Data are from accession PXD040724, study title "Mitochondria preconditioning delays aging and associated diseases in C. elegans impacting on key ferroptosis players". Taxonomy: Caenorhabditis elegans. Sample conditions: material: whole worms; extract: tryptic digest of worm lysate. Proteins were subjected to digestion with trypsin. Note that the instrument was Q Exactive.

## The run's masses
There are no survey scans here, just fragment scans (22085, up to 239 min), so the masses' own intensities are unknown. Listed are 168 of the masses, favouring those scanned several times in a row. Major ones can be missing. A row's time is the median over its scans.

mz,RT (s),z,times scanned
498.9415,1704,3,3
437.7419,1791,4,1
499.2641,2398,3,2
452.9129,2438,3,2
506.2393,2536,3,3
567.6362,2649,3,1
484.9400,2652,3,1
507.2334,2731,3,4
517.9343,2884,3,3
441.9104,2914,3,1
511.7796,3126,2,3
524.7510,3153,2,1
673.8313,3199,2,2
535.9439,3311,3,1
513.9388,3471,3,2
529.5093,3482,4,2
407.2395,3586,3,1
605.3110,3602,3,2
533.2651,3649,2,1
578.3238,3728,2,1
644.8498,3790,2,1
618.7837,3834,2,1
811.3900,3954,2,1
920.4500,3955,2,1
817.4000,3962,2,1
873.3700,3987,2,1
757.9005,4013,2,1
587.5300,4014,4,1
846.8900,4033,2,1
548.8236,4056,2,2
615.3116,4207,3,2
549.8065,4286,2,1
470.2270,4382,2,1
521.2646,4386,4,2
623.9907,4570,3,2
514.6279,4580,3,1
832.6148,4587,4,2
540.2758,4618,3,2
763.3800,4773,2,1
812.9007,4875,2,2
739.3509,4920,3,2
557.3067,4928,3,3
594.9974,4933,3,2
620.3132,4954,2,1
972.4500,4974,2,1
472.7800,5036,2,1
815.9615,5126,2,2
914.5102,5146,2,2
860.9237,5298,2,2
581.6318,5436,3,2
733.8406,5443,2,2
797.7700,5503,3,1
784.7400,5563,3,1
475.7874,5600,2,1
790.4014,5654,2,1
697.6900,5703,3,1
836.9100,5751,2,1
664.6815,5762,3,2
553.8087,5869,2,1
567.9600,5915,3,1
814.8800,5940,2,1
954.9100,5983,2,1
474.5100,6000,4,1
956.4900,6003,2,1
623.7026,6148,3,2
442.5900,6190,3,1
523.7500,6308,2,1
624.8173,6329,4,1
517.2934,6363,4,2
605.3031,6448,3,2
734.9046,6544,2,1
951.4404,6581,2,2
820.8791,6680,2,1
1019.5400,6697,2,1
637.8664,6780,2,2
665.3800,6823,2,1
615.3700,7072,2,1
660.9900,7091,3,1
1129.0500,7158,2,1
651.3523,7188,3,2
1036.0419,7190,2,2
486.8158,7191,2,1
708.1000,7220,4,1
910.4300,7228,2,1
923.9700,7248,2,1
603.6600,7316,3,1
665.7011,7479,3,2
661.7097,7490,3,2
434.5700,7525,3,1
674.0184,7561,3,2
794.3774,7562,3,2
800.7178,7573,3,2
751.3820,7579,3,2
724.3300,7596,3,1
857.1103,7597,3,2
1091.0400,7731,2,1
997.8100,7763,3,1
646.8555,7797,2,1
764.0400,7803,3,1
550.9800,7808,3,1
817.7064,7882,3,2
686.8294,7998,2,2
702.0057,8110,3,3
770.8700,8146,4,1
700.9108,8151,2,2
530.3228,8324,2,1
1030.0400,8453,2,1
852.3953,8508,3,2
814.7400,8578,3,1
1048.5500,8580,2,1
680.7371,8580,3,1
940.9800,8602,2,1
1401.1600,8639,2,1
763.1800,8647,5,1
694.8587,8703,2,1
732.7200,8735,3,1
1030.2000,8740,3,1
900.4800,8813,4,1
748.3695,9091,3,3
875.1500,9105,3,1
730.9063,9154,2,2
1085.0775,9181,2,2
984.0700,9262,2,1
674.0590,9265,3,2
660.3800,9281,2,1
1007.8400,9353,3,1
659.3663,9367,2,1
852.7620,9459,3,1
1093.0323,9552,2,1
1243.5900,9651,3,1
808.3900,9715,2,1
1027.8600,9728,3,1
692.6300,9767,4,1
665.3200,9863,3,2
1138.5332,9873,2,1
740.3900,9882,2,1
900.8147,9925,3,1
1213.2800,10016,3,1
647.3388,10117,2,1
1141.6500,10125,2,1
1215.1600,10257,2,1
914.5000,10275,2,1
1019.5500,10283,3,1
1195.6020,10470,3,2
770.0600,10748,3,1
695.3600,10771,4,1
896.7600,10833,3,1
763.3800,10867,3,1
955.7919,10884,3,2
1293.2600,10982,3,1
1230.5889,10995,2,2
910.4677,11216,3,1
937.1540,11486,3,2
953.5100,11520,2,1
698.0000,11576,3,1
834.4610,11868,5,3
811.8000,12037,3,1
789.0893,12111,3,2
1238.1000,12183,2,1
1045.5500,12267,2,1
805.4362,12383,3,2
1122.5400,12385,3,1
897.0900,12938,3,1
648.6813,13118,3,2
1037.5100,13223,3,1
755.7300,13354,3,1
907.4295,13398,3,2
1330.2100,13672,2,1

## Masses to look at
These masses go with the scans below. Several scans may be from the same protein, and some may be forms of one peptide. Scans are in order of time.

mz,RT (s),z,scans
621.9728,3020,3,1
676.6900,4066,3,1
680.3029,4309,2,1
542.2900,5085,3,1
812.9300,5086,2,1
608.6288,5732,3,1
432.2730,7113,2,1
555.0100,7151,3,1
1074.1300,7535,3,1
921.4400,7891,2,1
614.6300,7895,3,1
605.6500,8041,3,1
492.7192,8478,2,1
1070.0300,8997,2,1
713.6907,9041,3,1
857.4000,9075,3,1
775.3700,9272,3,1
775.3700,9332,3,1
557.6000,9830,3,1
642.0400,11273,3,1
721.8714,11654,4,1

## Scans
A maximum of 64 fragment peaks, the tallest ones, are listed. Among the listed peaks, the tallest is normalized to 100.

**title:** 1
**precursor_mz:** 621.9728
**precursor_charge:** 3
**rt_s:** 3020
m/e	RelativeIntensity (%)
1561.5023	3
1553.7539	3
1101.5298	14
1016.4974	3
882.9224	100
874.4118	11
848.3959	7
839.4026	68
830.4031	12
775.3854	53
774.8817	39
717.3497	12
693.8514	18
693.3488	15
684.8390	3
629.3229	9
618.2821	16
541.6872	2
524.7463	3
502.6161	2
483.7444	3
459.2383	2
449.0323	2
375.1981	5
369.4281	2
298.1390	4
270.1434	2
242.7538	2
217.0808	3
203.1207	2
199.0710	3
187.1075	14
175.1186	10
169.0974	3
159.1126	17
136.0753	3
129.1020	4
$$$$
Fragment annotation: y1 (175.1186); y3 (375.1981); y5 (618.2821); y6 (717.3497); y7 (848.3959); y10 (1101.5298); y11++ (629.3229); y12++ (693.3488); y13++ (774.8817); y14++ (839.4026); y15++ (882.9224); b2 (187.1075); y12-NH3++ (684.8390); y14-H2O++ (830.4031); y15-NH3++ (874.4118); b2-H2O (169.0974); b3-H2O (298.1390); a2 (159.1126); internal SE-H2O (199.0710); internal SE (217.0808); imm Y (136.0753); y12++ isotope (693.8514); y13++ isotope (775.3854)
Top candidate: VSEYQRPGVMVNEAER, probability 99%
Protein: Ribonucleoside-diphosphate reductase small chain (rnr-2, P42170)

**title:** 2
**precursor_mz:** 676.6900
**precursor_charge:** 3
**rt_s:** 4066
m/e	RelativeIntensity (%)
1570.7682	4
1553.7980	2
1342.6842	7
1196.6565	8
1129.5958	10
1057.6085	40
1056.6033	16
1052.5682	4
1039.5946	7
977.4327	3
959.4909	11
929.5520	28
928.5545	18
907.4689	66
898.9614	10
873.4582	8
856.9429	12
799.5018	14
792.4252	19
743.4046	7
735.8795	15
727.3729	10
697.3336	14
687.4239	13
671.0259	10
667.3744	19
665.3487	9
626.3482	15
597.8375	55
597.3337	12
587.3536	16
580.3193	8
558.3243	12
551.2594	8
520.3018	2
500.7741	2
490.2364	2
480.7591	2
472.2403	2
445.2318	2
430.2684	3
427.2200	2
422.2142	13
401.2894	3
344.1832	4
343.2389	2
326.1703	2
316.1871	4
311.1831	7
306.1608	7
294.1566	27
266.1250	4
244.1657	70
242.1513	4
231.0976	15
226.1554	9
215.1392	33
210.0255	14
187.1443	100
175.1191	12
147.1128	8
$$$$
Fragment annotation: y1 (147.1128); y2 (244.1657); y3 (343.2389); y4 (430.2684); y8 (743.4046); y10++ (500.7741); y11 (1129.5958); y13 (1342.6842); y15++ (792.4252); y16++ (856.9429); y17++ (907.4689); b2 (215.1392); b3 (316.1871); b4 (445.2318); b13++ (735.8795); y2-H2O (226.1554); y5-H2O++ (242.1513); y17-NH3++ (898.9614); b4-H2O (427.2200); b13-NH3++ (727.3729); a2 (187.1443); p-NH3+++ (671.0259); internal TE (231.0976); internal LTE-H2O (326.1703); internal LTE (344.1832); internal TEIQ (472.2403)
Top candidate: TLTEIQNVEKENAGASVPK, probability 99%
Protein: Ribonucleoside-diphosphate reductase small chain (rnr-2, P42170)

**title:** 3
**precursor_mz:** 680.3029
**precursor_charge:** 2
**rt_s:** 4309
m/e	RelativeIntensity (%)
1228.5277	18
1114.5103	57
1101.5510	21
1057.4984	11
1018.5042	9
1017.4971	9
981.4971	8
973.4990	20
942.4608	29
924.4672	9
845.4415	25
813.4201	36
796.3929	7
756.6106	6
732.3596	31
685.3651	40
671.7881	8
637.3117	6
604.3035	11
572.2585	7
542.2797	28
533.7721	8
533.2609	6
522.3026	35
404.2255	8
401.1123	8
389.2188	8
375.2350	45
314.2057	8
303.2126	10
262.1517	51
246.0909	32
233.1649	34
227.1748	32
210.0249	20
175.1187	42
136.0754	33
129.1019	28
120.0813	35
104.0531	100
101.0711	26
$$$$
Fragment annotation: y1 (175.1187); y2 (262.1517); y3 (375.2350); y4 (522.3026); y5 (685.3651); y6 (813.4201); y7 (942.4608); y8 (1057.4984); y9 (1114.5103); b2 (246.0909); y6-NH3 (796.3929); y7-H2O (924.4672); b4-NH3 (401.1123); p-NH3++ (671.7881); imm Q (101.0711); imm M (104.0531); imm F (120.0813); imm Y (136.0754)
Top candidate: MNGDEQYFISR, probability 99%
Protein: Ribonucleoside-diphosphate reductase small chain (rnr-2, P42170)

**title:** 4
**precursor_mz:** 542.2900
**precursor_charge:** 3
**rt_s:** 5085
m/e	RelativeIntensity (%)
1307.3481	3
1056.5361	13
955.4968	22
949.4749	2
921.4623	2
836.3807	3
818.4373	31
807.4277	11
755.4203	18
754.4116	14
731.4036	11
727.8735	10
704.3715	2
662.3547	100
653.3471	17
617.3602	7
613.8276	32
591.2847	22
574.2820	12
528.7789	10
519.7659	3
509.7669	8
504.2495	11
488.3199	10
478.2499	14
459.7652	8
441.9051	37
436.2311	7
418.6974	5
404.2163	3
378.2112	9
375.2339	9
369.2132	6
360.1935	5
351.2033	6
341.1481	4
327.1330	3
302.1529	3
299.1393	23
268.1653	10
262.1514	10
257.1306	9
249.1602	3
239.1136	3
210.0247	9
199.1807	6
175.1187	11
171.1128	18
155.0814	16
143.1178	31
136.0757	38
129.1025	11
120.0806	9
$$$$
Fragment annotation: y1 (175.1187); y2 (262.1514); y3 (375.2339); y4 (488.3199); y5 (617.3602); y6 (731.4036); y7 (818.4373); y8 (955.4968); y8++ (478.2499); y9 (1056.5361); y9++ (528.7789); y11++ (613.8276); y12++ (662.3547); y12+++ (441.9051); y13++ (727.8735); b2 (171.1128); b3 (302.1529); b8 (807.4277); b8++ (404.2163); y9-H2O++ (519.7659); y12-H2O++ (653.3471); a2 (143.1178); internal PG (155.0814); internal TH (239.1136); internal PGL (268.1653); internal PGLT (369.2132)
Top candidate: GLMPGLTHSNELISR, probability 99%
Protein: Ribonucleoside-diphosphate reductase small chain (rnr-2, P42170)

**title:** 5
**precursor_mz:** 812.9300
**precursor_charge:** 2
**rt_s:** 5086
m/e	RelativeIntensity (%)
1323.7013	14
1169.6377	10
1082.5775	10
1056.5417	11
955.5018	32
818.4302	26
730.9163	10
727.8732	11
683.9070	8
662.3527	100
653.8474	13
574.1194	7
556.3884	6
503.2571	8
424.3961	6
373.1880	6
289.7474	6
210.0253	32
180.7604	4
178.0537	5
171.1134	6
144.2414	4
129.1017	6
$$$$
Same neutral mass as scan 4, at another charge and at about the same time. The peaks in common include that scan's b2, y7, y8, y9, y12++ and y13++.
Fragment annotation: y7 (818.4302); y8 (955.5018); y9 (1056.5417); y10 (1169.6377); y12 (1323.7013); y12++ (662.3527); y13++ (727.8732); b2 (171.1134); y12-NH3++ (653.8474)
Top candidate: GLMPGLTHSNELISR, probability 90%
Protein: Ribonucleoside-diphosphate reductase small chain (rnr-2, P42170)

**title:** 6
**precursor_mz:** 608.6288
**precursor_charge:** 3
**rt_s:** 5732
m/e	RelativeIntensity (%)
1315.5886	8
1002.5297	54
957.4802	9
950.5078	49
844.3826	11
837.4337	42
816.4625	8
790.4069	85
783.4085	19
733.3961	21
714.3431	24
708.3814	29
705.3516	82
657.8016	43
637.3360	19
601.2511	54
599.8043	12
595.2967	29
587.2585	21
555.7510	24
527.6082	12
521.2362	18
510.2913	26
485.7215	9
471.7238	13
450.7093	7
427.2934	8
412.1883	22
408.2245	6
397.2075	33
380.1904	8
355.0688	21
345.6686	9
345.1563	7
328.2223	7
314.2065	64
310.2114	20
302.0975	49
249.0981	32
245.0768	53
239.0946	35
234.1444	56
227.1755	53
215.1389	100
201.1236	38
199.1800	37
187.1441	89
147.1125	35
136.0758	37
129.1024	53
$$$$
Fragment annotation: y1 (147.1125); y2 (234.1444); y3 (397.2075); y4 (510.2913); y6 (783.4085); y11++ (705.3516); y13++ (790.4069); b2 (245.0768); b3 (302.0975); b7++ (412.1883); b8++ (485.7215); b9++ (521.2362); b10++ (601.2511); b11++ (657.8016); b12++ (714.3431); y1-H2O (129.1024); b6-H2O++ (345.6686); internal LL-CO (199.1800); internal LL (227.1755); internal AC[Carbamidomethyl]L (345.1563); imm Y (136.0758)
Top candidate: DEGLHRDFAC[Carbamidomethyl]LLYSK, probability 99%
Protein: Ribonucleoside-diphosphate reductase small chain (rnr-2, P42170)

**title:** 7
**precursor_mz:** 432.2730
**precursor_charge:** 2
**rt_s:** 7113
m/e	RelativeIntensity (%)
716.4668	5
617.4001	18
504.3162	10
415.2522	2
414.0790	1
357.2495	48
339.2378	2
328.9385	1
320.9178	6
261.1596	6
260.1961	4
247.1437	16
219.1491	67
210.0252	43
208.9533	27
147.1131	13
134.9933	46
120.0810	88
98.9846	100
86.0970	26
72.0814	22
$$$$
Fragment annotation: y1 (147.1131); y2 (260.1961); y3 (357.2495); y4 (504.3162); y5 (617.4001); y6 (716.4668); b2 (247.1437); y3-H2O (339.2378); a2 (219.1491); internal IF (261.1596); imm V (72.0814); imm L/I (86.0970); imm F (120.0810)
Top candidate: FVIFPLK, probability 99%
Protein: Ribonucleoside-diphosphate reductase small chain (rnr-2, P42170)

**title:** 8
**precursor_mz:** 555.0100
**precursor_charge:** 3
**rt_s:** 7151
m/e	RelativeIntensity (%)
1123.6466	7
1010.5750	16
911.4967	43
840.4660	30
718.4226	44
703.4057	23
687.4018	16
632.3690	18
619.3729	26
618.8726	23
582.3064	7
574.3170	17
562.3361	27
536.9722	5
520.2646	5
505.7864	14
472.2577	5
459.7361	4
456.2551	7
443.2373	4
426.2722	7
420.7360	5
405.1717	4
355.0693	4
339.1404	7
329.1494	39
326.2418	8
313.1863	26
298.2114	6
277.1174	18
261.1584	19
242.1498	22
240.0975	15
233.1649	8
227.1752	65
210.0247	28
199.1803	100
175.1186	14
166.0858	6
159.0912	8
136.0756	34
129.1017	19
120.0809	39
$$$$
Fragment annotation: y1 (175.1186); y6 (632.3690); y7 (703.4057); y8 (840.4660); y8++ (420.7360); y9 (911.4967); y9++ (456.2551); y10 (1010.5750); y10++ (505.7864); y11 (1123.6466); y11++ (562.3361); y12++ (618.8726); y14++ (718.4226); b2 (227.1752); b3 (298.2114); b4 (426.2722); a2 (199.1803); internal QL (242.1498); internal LAQ (313.1863); internal LLV (326.2418); y12++ isotope (619.3729)
Top candidate: LLAQLLVAHAAVSSIR isolated at M+1, probability 99%
Protein: MICOS complex subunit MIC60-1 (immt-1, Q22505)

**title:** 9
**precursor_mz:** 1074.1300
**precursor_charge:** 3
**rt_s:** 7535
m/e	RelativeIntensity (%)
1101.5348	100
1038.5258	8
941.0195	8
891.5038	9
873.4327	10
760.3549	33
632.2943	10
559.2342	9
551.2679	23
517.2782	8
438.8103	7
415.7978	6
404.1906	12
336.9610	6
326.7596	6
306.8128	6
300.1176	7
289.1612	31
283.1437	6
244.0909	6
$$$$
Fragment annotation: y2 (289.1612); y3 (404.1906); y4 (517.2782); y5 (632.2943); y6 (760.3549); y7 (873.4327); y9 (1101.5348); y9++ (551.2679); b6 (559.2342); b4-H2O (283.1437); internal NE (244.0909)
Top candidate: AASAEETNNESEVNELDADEPMLQDLDNR isolated at M+1, probability 30% or AASAEETNNESEVN[Deamidated]ELDADEPMLQDLDNR, probability 20% or AASAEETN[Deamidated]NESEVNELDADEPMLQDLDNR, probability 20% or AASAEETNN[Deamidated]ESEVNELDADEPMLQDLDNR, probability 20%
Protein: Ribonucleoside-diphosphate reductase small chain (rnr-2, P42170)

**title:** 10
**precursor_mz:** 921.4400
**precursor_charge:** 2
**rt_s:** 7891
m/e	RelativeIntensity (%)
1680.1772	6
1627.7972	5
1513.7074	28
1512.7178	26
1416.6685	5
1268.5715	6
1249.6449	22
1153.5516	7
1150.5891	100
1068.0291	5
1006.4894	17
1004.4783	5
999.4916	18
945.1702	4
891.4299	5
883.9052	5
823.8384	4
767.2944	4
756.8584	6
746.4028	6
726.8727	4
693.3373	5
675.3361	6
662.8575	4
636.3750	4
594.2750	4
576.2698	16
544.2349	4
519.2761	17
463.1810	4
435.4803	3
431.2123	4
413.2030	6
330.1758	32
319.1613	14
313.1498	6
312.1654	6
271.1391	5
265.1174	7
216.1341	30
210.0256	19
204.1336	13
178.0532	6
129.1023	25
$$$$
Fragment annotation: y2 (204.1336); y3 (319.1613); y5 (519.2761); y7 (746.4028); y9 (1006.4894); y10 (1153.5516); y11 (1268.5715); y13 (1512.7178); y13++ (756.8584); b2 (216.1341); b3 (330.1758); y1-H2O (129.1023); b3-H2O (312.1654); b3-NH3 (313.1498)
Top candidate: SKNPFDFMENISIDGK, probability 99%
Protein: Ribonucleoside-diphosphate reductase small chain (rnr-2, P42170)

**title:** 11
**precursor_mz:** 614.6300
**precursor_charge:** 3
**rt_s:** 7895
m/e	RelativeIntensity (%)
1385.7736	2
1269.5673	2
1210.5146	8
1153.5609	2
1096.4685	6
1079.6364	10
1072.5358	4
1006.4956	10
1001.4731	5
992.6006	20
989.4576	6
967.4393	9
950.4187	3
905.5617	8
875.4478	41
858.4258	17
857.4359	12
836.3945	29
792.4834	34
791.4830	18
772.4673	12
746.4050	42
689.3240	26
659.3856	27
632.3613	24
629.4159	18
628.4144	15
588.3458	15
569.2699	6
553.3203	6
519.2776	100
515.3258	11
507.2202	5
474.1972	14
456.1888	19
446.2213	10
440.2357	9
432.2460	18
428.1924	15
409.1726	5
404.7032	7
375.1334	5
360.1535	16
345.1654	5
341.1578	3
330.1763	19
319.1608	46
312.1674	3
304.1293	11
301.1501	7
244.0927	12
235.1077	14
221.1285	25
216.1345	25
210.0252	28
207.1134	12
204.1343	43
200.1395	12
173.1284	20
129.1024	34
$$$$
Same neutral mass as scan 10, in a different charge state and at about the same time. Shared peaks include that scan's b2, b3, y2, y3, y5, y7, y9 and y10.
Fragment annotation: y2 (204.1343); y3 (319.1608); y4 (432.2460); y5 (519.2776); y6 (632.3613); y7 (746.4050); y8 (875.4478); y9 (1006.4956); y10 (1153.5609); b2 (216.1345); b3 (330.1763); b6 (689.3240); b6++ (345.1654); b7 (836.3945); b8 (967.4393); b9 (1096.4685); b10 (1210.5146); y1-H2O (129.1024); y3-H2O (301.1501); y8-H2O (857.4359); y8-NH3 (858.4258); y9-NH3 (989.4576); b3-H2O (312.1674); b8-NH3 (950.4187); internal EN (244.0927); internal PFD (360.1535); internal MEN (375.1334); internal NPFD (474.1972); internal PFDF (507.2202)
Top candidate: SKNPFDFMENISIDGK, probability 99%
Protein: Ribonucleoside-diphosphate reductase small chain (rnr-2, P42170)

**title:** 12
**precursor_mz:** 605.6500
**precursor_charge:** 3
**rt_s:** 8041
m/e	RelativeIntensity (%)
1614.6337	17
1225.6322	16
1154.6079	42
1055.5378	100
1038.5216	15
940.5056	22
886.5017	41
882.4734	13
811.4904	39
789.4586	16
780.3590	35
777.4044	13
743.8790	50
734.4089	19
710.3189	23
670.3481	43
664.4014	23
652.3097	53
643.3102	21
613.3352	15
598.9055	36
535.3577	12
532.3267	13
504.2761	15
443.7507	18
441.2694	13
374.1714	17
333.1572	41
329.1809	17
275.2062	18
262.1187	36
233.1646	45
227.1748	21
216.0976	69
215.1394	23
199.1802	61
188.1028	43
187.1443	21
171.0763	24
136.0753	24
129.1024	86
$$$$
Fragment annotation: y2 (275.2062); y4 (535.3577); y5 (664.4014); y7 (940.5056); y8 (1055.5378); y9 (1154.6079); y10 (1225.6322); y11++ (670.3481); y12++ (743.8790); b2 (216.0976); b3 (329.1809); y1-H2O (129.1024); y8-NH3 (1038.5216); b6-H2O (643.3102); a2 (188.1028); internal FNA (333.1572)
Top candidate: NTLFNAVDEFEFIKK, probability 99%
Protein: Ribonucleoside-diphosphate reductase small chain (rnr-2, P42170)

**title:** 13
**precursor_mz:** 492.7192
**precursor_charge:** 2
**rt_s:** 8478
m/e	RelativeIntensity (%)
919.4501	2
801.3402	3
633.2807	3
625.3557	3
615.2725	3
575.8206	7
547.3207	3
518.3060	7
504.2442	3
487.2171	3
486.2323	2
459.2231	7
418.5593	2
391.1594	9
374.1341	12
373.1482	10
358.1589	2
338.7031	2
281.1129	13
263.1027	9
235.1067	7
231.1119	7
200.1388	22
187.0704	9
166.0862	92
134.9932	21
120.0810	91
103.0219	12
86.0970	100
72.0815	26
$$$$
Fragment annotation: y1 (166.0862); y2 (281.1129); b3 (391.1594); b4 (504.2442); b5 (633.2807); y2-H2O (263.1027); b3-H2O (373.1482); b3-NH3 (374.1341); b4-H2O (486.2323); b4-NH3 (487.2171); b5-H2O (615.2725); b7-H2O (801.3402); internal AD (187.0704); internal DLE (358.1589); imm L/I (86.0970); imm F (120.0810)
Top candidate: QFDLEADF, probability 99%
Protein: Ribonucleoside-diphosphate reductase small chain (rnr-2, P42170)

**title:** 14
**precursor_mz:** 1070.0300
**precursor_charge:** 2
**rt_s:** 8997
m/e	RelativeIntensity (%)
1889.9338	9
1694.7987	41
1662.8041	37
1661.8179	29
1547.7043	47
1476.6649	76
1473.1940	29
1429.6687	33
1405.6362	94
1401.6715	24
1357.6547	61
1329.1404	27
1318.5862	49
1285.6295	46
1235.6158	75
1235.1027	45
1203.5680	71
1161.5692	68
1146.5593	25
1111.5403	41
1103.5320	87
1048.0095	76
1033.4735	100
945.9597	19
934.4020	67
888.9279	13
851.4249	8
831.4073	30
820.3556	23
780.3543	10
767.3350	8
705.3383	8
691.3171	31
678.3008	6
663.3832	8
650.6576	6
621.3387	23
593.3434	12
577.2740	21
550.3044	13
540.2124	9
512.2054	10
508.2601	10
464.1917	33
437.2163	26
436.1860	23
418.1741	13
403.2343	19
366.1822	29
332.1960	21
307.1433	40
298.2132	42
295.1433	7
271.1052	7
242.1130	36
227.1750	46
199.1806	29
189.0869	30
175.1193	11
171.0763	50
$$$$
Fragment annotation: y1 (175.1193); y3 (464.1917); y4 (577.2740); y5 (691.3171); y6 (820.3556); y7 (934.4020); y8 (1033.4735); y9 (1146.5593); y10 (1203.5680); y11 (1318.5862); y12 (1405.6362); y13 (1476.6649); y14 (1547.7043); y15 (1694.7987); b2 (227.1750); b3 (298.2132); b6 (663.3832); a2 (199.1806); internal FF (295.1433); internal LAF (332.1960); internal AFF (366.1822); internal AFFA (437.2163)
Top candidate: ILAFFAASDGIVNENLC[Carbamidomethyl]ER, probability 99%
Protein: Ribonucleoside-diphosphate reductase small chain (rnr-2, P42170)

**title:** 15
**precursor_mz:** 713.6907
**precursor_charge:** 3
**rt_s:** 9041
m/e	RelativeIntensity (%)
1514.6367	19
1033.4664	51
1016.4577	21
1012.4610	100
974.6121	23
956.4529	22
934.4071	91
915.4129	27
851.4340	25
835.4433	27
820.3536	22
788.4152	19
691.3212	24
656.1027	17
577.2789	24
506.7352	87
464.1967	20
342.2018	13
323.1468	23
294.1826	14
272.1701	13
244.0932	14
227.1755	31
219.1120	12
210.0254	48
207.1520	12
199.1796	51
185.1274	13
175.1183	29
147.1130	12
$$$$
Same neutral mass as scan 14, in a different charge state. Recurring here: scan 14's b2, y1, y3, y4, y5, y6, y7 and y8.
Fragment annotation: y1 (175.1183); y3 (464.1967); y4 (577.2789); y5 (691.3212); y6 (820.3536); y7 (934.4071); y8 (1033.4664); b2 (227.1755); y8-NH3 (1016.4577); a2 (199.1796); internal LA (185.1274); internal AF (219.1120); internal NE (244.0932)
Top candidate: ILAFFAASDGIVNENLC[Carbamidomethyl]ER, probability 90%
Protein: Ribonucleoside-diphosphate reductase small chain (rnr-2, P42170)

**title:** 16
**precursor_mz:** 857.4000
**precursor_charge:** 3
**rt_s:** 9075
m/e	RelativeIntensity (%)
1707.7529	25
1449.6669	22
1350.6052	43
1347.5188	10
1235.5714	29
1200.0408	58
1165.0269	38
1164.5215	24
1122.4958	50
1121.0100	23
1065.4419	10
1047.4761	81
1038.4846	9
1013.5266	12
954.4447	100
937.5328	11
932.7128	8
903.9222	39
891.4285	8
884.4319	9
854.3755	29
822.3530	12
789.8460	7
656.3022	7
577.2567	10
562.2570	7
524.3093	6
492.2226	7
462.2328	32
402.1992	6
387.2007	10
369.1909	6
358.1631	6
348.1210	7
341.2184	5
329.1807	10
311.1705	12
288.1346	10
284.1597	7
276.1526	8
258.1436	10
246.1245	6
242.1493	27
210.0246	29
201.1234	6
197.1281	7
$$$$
Fragment annotation: y2 (276.1526); y3 (462.2328); y4 (577.2567); y6 (822.3530); y9 (1122.4958); y10 (1235.5714); y11 (1350.6052); y12 (1449.6669); y13++ (789.8460); y14 (1707.7529); y14++ (854.3755); y15++ (903.9222); y16++ (954.4447); y17++ (1047.4761); y18++ (1121.0100); y19++ (1164.5215); y20++ (1200.0408); b3 (242.1493); b4 (329.1807); y2-H2O (258.1436); y17-H2O++ (1038.4846); b4-H2O (311.1705); internal TV (201.1234); internal WT (288.1346); internal VEE (358.1631); internal WTV-H2O (369.1909); internal WTV (387.2007); internal ASFW (492.2226); y19++ isotope (1165.0269)
Top candidate: AVASFWTVEEVDLGKDMNDWEK isolated at M+1, probability 99%
Protein: Ribonucleoside-diphosphate reductase small chain (rnr-2, P42170)

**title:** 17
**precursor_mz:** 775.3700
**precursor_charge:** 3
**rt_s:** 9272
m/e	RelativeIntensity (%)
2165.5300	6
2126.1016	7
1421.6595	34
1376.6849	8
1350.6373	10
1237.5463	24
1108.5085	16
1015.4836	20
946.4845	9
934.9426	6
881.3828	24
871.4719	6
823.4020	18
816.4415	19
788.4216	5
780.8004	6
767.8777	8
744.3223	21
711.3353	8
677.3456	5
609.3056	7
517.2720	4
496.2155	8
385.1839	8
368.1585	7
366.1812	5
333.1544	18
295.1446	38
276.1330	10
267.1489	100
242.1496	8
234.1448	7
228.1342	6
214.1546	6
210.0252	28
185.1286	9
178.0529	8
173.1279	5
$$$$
Fragment annotation: y2 (234.1448); y6 (744.3223); y7 (881.3828); y9 (1108.5085); y10 (1237.5463); y11 (1350.6373); y12 (1421.6595); y12++ (711.3353); y13++ (767.8777); y17++ (1015.4836); b2 (295.1446); y14-NH3++ (823.4020); a2 (267.1489); internal IA (185.1286); internal QI-CO (214.1546); internal NI (228.1342); internal QI (242.1496); internal FQ (276.1330); internal GFQ (333.1544); internal FYG (368.1585); internal YGFQ (496.2155)
Top candidate: FFYGFQIAIENIHSEMYSK, probability 99%
Protein: Ribonucleoside-diphosphate reductase small chain (rnr-2, P42170)

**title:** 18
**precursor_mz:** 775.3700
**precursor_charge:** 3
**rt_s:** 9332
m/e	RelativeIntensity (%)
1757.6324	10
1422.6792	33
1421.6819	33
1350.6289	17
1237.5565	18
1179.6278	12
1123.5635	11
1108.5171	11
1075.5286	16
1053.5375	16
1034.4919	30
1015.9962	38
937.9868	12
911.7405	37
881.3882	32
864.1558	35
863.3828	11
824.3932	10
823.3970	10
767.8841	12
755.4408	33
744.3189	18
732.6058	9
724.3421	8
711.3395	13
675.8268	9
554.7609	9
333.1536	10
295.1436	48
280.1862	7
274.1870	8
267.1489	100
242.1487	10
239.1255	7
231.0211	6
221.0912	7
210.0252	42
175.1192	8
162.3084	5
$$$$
Same precursor as scan 17. Recurring here: scan 17's y6, y7, y9, y10, y11, y12, y12++ and y13++.
Fragment annotation: y6 (744.3189); y7 (881.3882); y9 (1108.5171); y9++ (554.7609); y10 (1237.5565); y11 (1350.6289); y11++ (675.8268); y12 (1421.6819); y12++ (711.3395); y13++ (767.8841); b2 (295.1436); y7-H2O (863.3828); y14-NH3++ (823.3970); a2 (267.1489); internal YG (221.0912); internal QI (242.1487); y12 isotope (1422.6792)
Top candidate: FFYGFQIAIENIHSEMYSK, probability 90%
Protein: Ribonucleoside-diphosphate reductase small chain (rnr-2, P42170)

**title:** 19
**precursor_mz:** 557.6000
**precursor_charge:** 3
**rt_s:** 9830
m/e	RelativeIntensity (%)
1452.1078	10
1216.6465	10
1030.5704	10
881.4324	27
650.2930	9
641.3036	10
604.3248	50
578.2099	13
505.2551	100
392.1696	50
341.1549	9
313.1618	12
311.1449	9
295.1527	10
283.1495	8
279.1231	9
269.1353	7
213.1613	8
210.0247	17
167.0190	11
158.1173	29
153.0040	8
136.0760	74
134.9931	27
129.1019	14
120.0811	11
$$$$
Fragment annotation: y3 (392.1696); y4 (505.2551); y5 (604.3248); y7 (881.4324); b5 (578.2099); internal IV (213.1613); imm Y (136.0760)
Top candidate: MSTEEIVNYVLGC[Carbamidomethyl]R, probability 90%
Protein: Probable geranylgeranyl transferase type-2 subunit beta (ggtb-1, P41992)

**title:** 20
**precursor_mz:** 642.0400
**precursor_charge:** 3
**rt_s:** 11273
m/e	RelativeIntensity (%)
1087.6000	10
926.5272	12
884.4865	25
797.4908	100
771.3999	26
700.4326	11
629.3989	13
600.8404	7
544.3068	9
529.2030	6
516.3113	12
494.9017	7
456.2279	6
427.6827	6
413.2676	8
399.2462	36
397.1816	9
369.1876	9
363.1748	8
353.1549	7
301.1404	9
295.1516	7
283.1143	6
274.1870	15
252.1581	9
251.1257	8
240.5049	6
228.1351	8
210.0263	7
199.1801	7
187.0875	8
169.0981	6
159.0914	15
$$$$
Fragment annotation: y2 (274.1870); y4 (516.3113); y5 (629.3989); y6 (700.4326); y7 (797.4908); y7++ (399.2462); y8 (926.5272); b7 (771.3999); b8 (884.4865); b2-H2O (187.0875); internal PA (169.0981)
Top candidate: FGPNELILLEPALLEVR isolated at M+1, probability 90%
Protein: Uncharacterized protein R05D3.9 (R05D3.9/R05D3.10, P34542)

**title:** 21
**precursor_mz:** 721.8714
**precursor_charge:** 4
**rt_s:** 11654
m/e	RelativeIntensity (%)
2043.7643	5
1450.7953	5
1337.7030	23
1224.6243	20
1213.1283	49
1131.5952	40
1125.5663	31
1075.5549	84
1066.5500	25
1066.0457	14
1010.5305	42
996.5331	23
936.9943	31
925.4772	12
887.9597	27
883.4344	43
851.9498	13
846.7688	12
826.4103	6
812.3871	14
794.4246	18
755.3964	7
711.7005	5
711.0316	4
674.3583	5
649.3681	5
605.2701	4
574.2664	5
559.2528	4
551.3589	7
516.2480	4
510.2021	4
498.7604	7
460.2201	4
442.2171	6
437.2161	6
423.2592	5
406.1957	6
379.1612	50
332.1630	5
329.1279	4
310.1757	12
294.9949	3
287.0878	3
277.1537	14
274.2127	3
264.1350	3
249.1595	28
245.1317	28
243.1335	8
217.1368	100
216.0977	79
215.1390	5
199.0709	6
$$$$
Fragment annotation: y2 (310.1757); y3 (423.2592); y4 (551.3589); y6 (826.4103); y7 (883.4344); y7++ (442.2171); y8++ (498.7604); y9 (1125.5663); y10 (1224.6243); y11 (1337.7030); y12 (1450.7953); y13++ (794.4246); y14++ (851.9498); y16++ (936.9943); y17++ (1010.5305); y19++ (1131.5952); y20++ (1213.1283); b2 (245.1317); b3 (332.1630); b4 (460.2201); y18-H2O++ (1066.0457); y18-NH3++ (1066.5500); b5-H2O (605.2701); a2 (217.1368); internal IE-CO (215.1390); internal SQ (216.0977); internal IE (243.1335); internal YI-CO (249.1595); internal YI (277.1537); internal SQY (379.1612); internal YIE (406.1957); internal ADHL (437.2161); internal MSQY (510.2021)
Top candidate: LMSQYIEFVADHLLVELGC[Carbamidomethyl]DKLYK, probability 99%
Protein: Ribonucleoside-diphosphate reductase small chain (rnr-2, P42170)

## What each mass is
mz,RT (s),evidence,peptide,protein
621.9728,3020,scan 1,VSEYQRPGVMVNEAER,rnr-2
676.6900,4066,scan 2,TLTEIQNVEKENAGASVPK,rnr-2
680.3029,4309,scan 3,MNGDEQYFISR,rnr-2
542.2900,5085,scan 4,GLMPGLTHSNELISR,rnr-2
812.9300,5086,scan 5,GLMPGLTHSNELISR,rnr-2
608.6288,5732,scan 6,DEGLHRDFAC[Carbamidomethyl]LLYSK,rnr-2
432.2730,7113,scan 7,FVIFPLK,rnr-2
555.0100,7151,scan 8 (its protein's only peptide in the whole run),LLAQLLVAHAAVSSIR isolated at M+1,immt-1 (rests on one peptide)
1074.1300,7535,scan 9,AASAEETNNESEVNELDADEPMLQDLDNR isolated at M+1 (uncertain),rnr-2
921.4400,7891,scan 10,SKNPFDFMENISIDGK,rnr-2
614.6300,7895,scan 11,SKNPFDFMENISIDGK,rnr-2
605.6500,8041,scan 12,NTLFNAVDEFEFIKK,rnr-2
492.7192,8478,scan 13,QFDLEADF,rnr-2
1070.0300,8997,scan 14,ILAFFAASDGIVNENLC[Carbamidomethyl]ER,rnr-2
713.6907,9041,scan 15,ILAFFAASDGIVNENLC[Carbamidomethyl]ER,rnr-2
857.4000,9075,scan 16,AVASFWTVEEVDLGKDMNDWEK isolated at M+1,rnr-2
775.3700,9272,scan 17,FFYGFQIAIENIHSEMYSK,rnr-2
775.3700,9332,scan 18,FFYGFQIAIENIHSEMYSK,rnr-2
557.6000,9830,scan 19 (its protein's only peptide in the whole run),MSTEEIVNYVLGC[Carbamidomethyl]R,ggtb-1 (rests on one peptide)
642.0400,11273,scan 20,FGPNELILLEPALLEVR isolated at M+1,R05D3.9/R05D3.10
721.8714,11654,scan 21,LMSQYIEFVADHLLVELGC[Carbamidomethyl]DKLYK,rnr-2

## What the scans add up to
- Scans 1, 2, 3, 4, 5, 6, 7, 9, 10, 11, 12, 13, 14, 15, 16, 17, 18 and 21: 14 peptides of Ribonucleoside-diphosphate reductase small chain (rnr-2, P42170). These scans cover residues 2-20, 43-78, 89-140, 152-170, 183-197, 242-271, 311-350 and 358-381 of its 381 residues.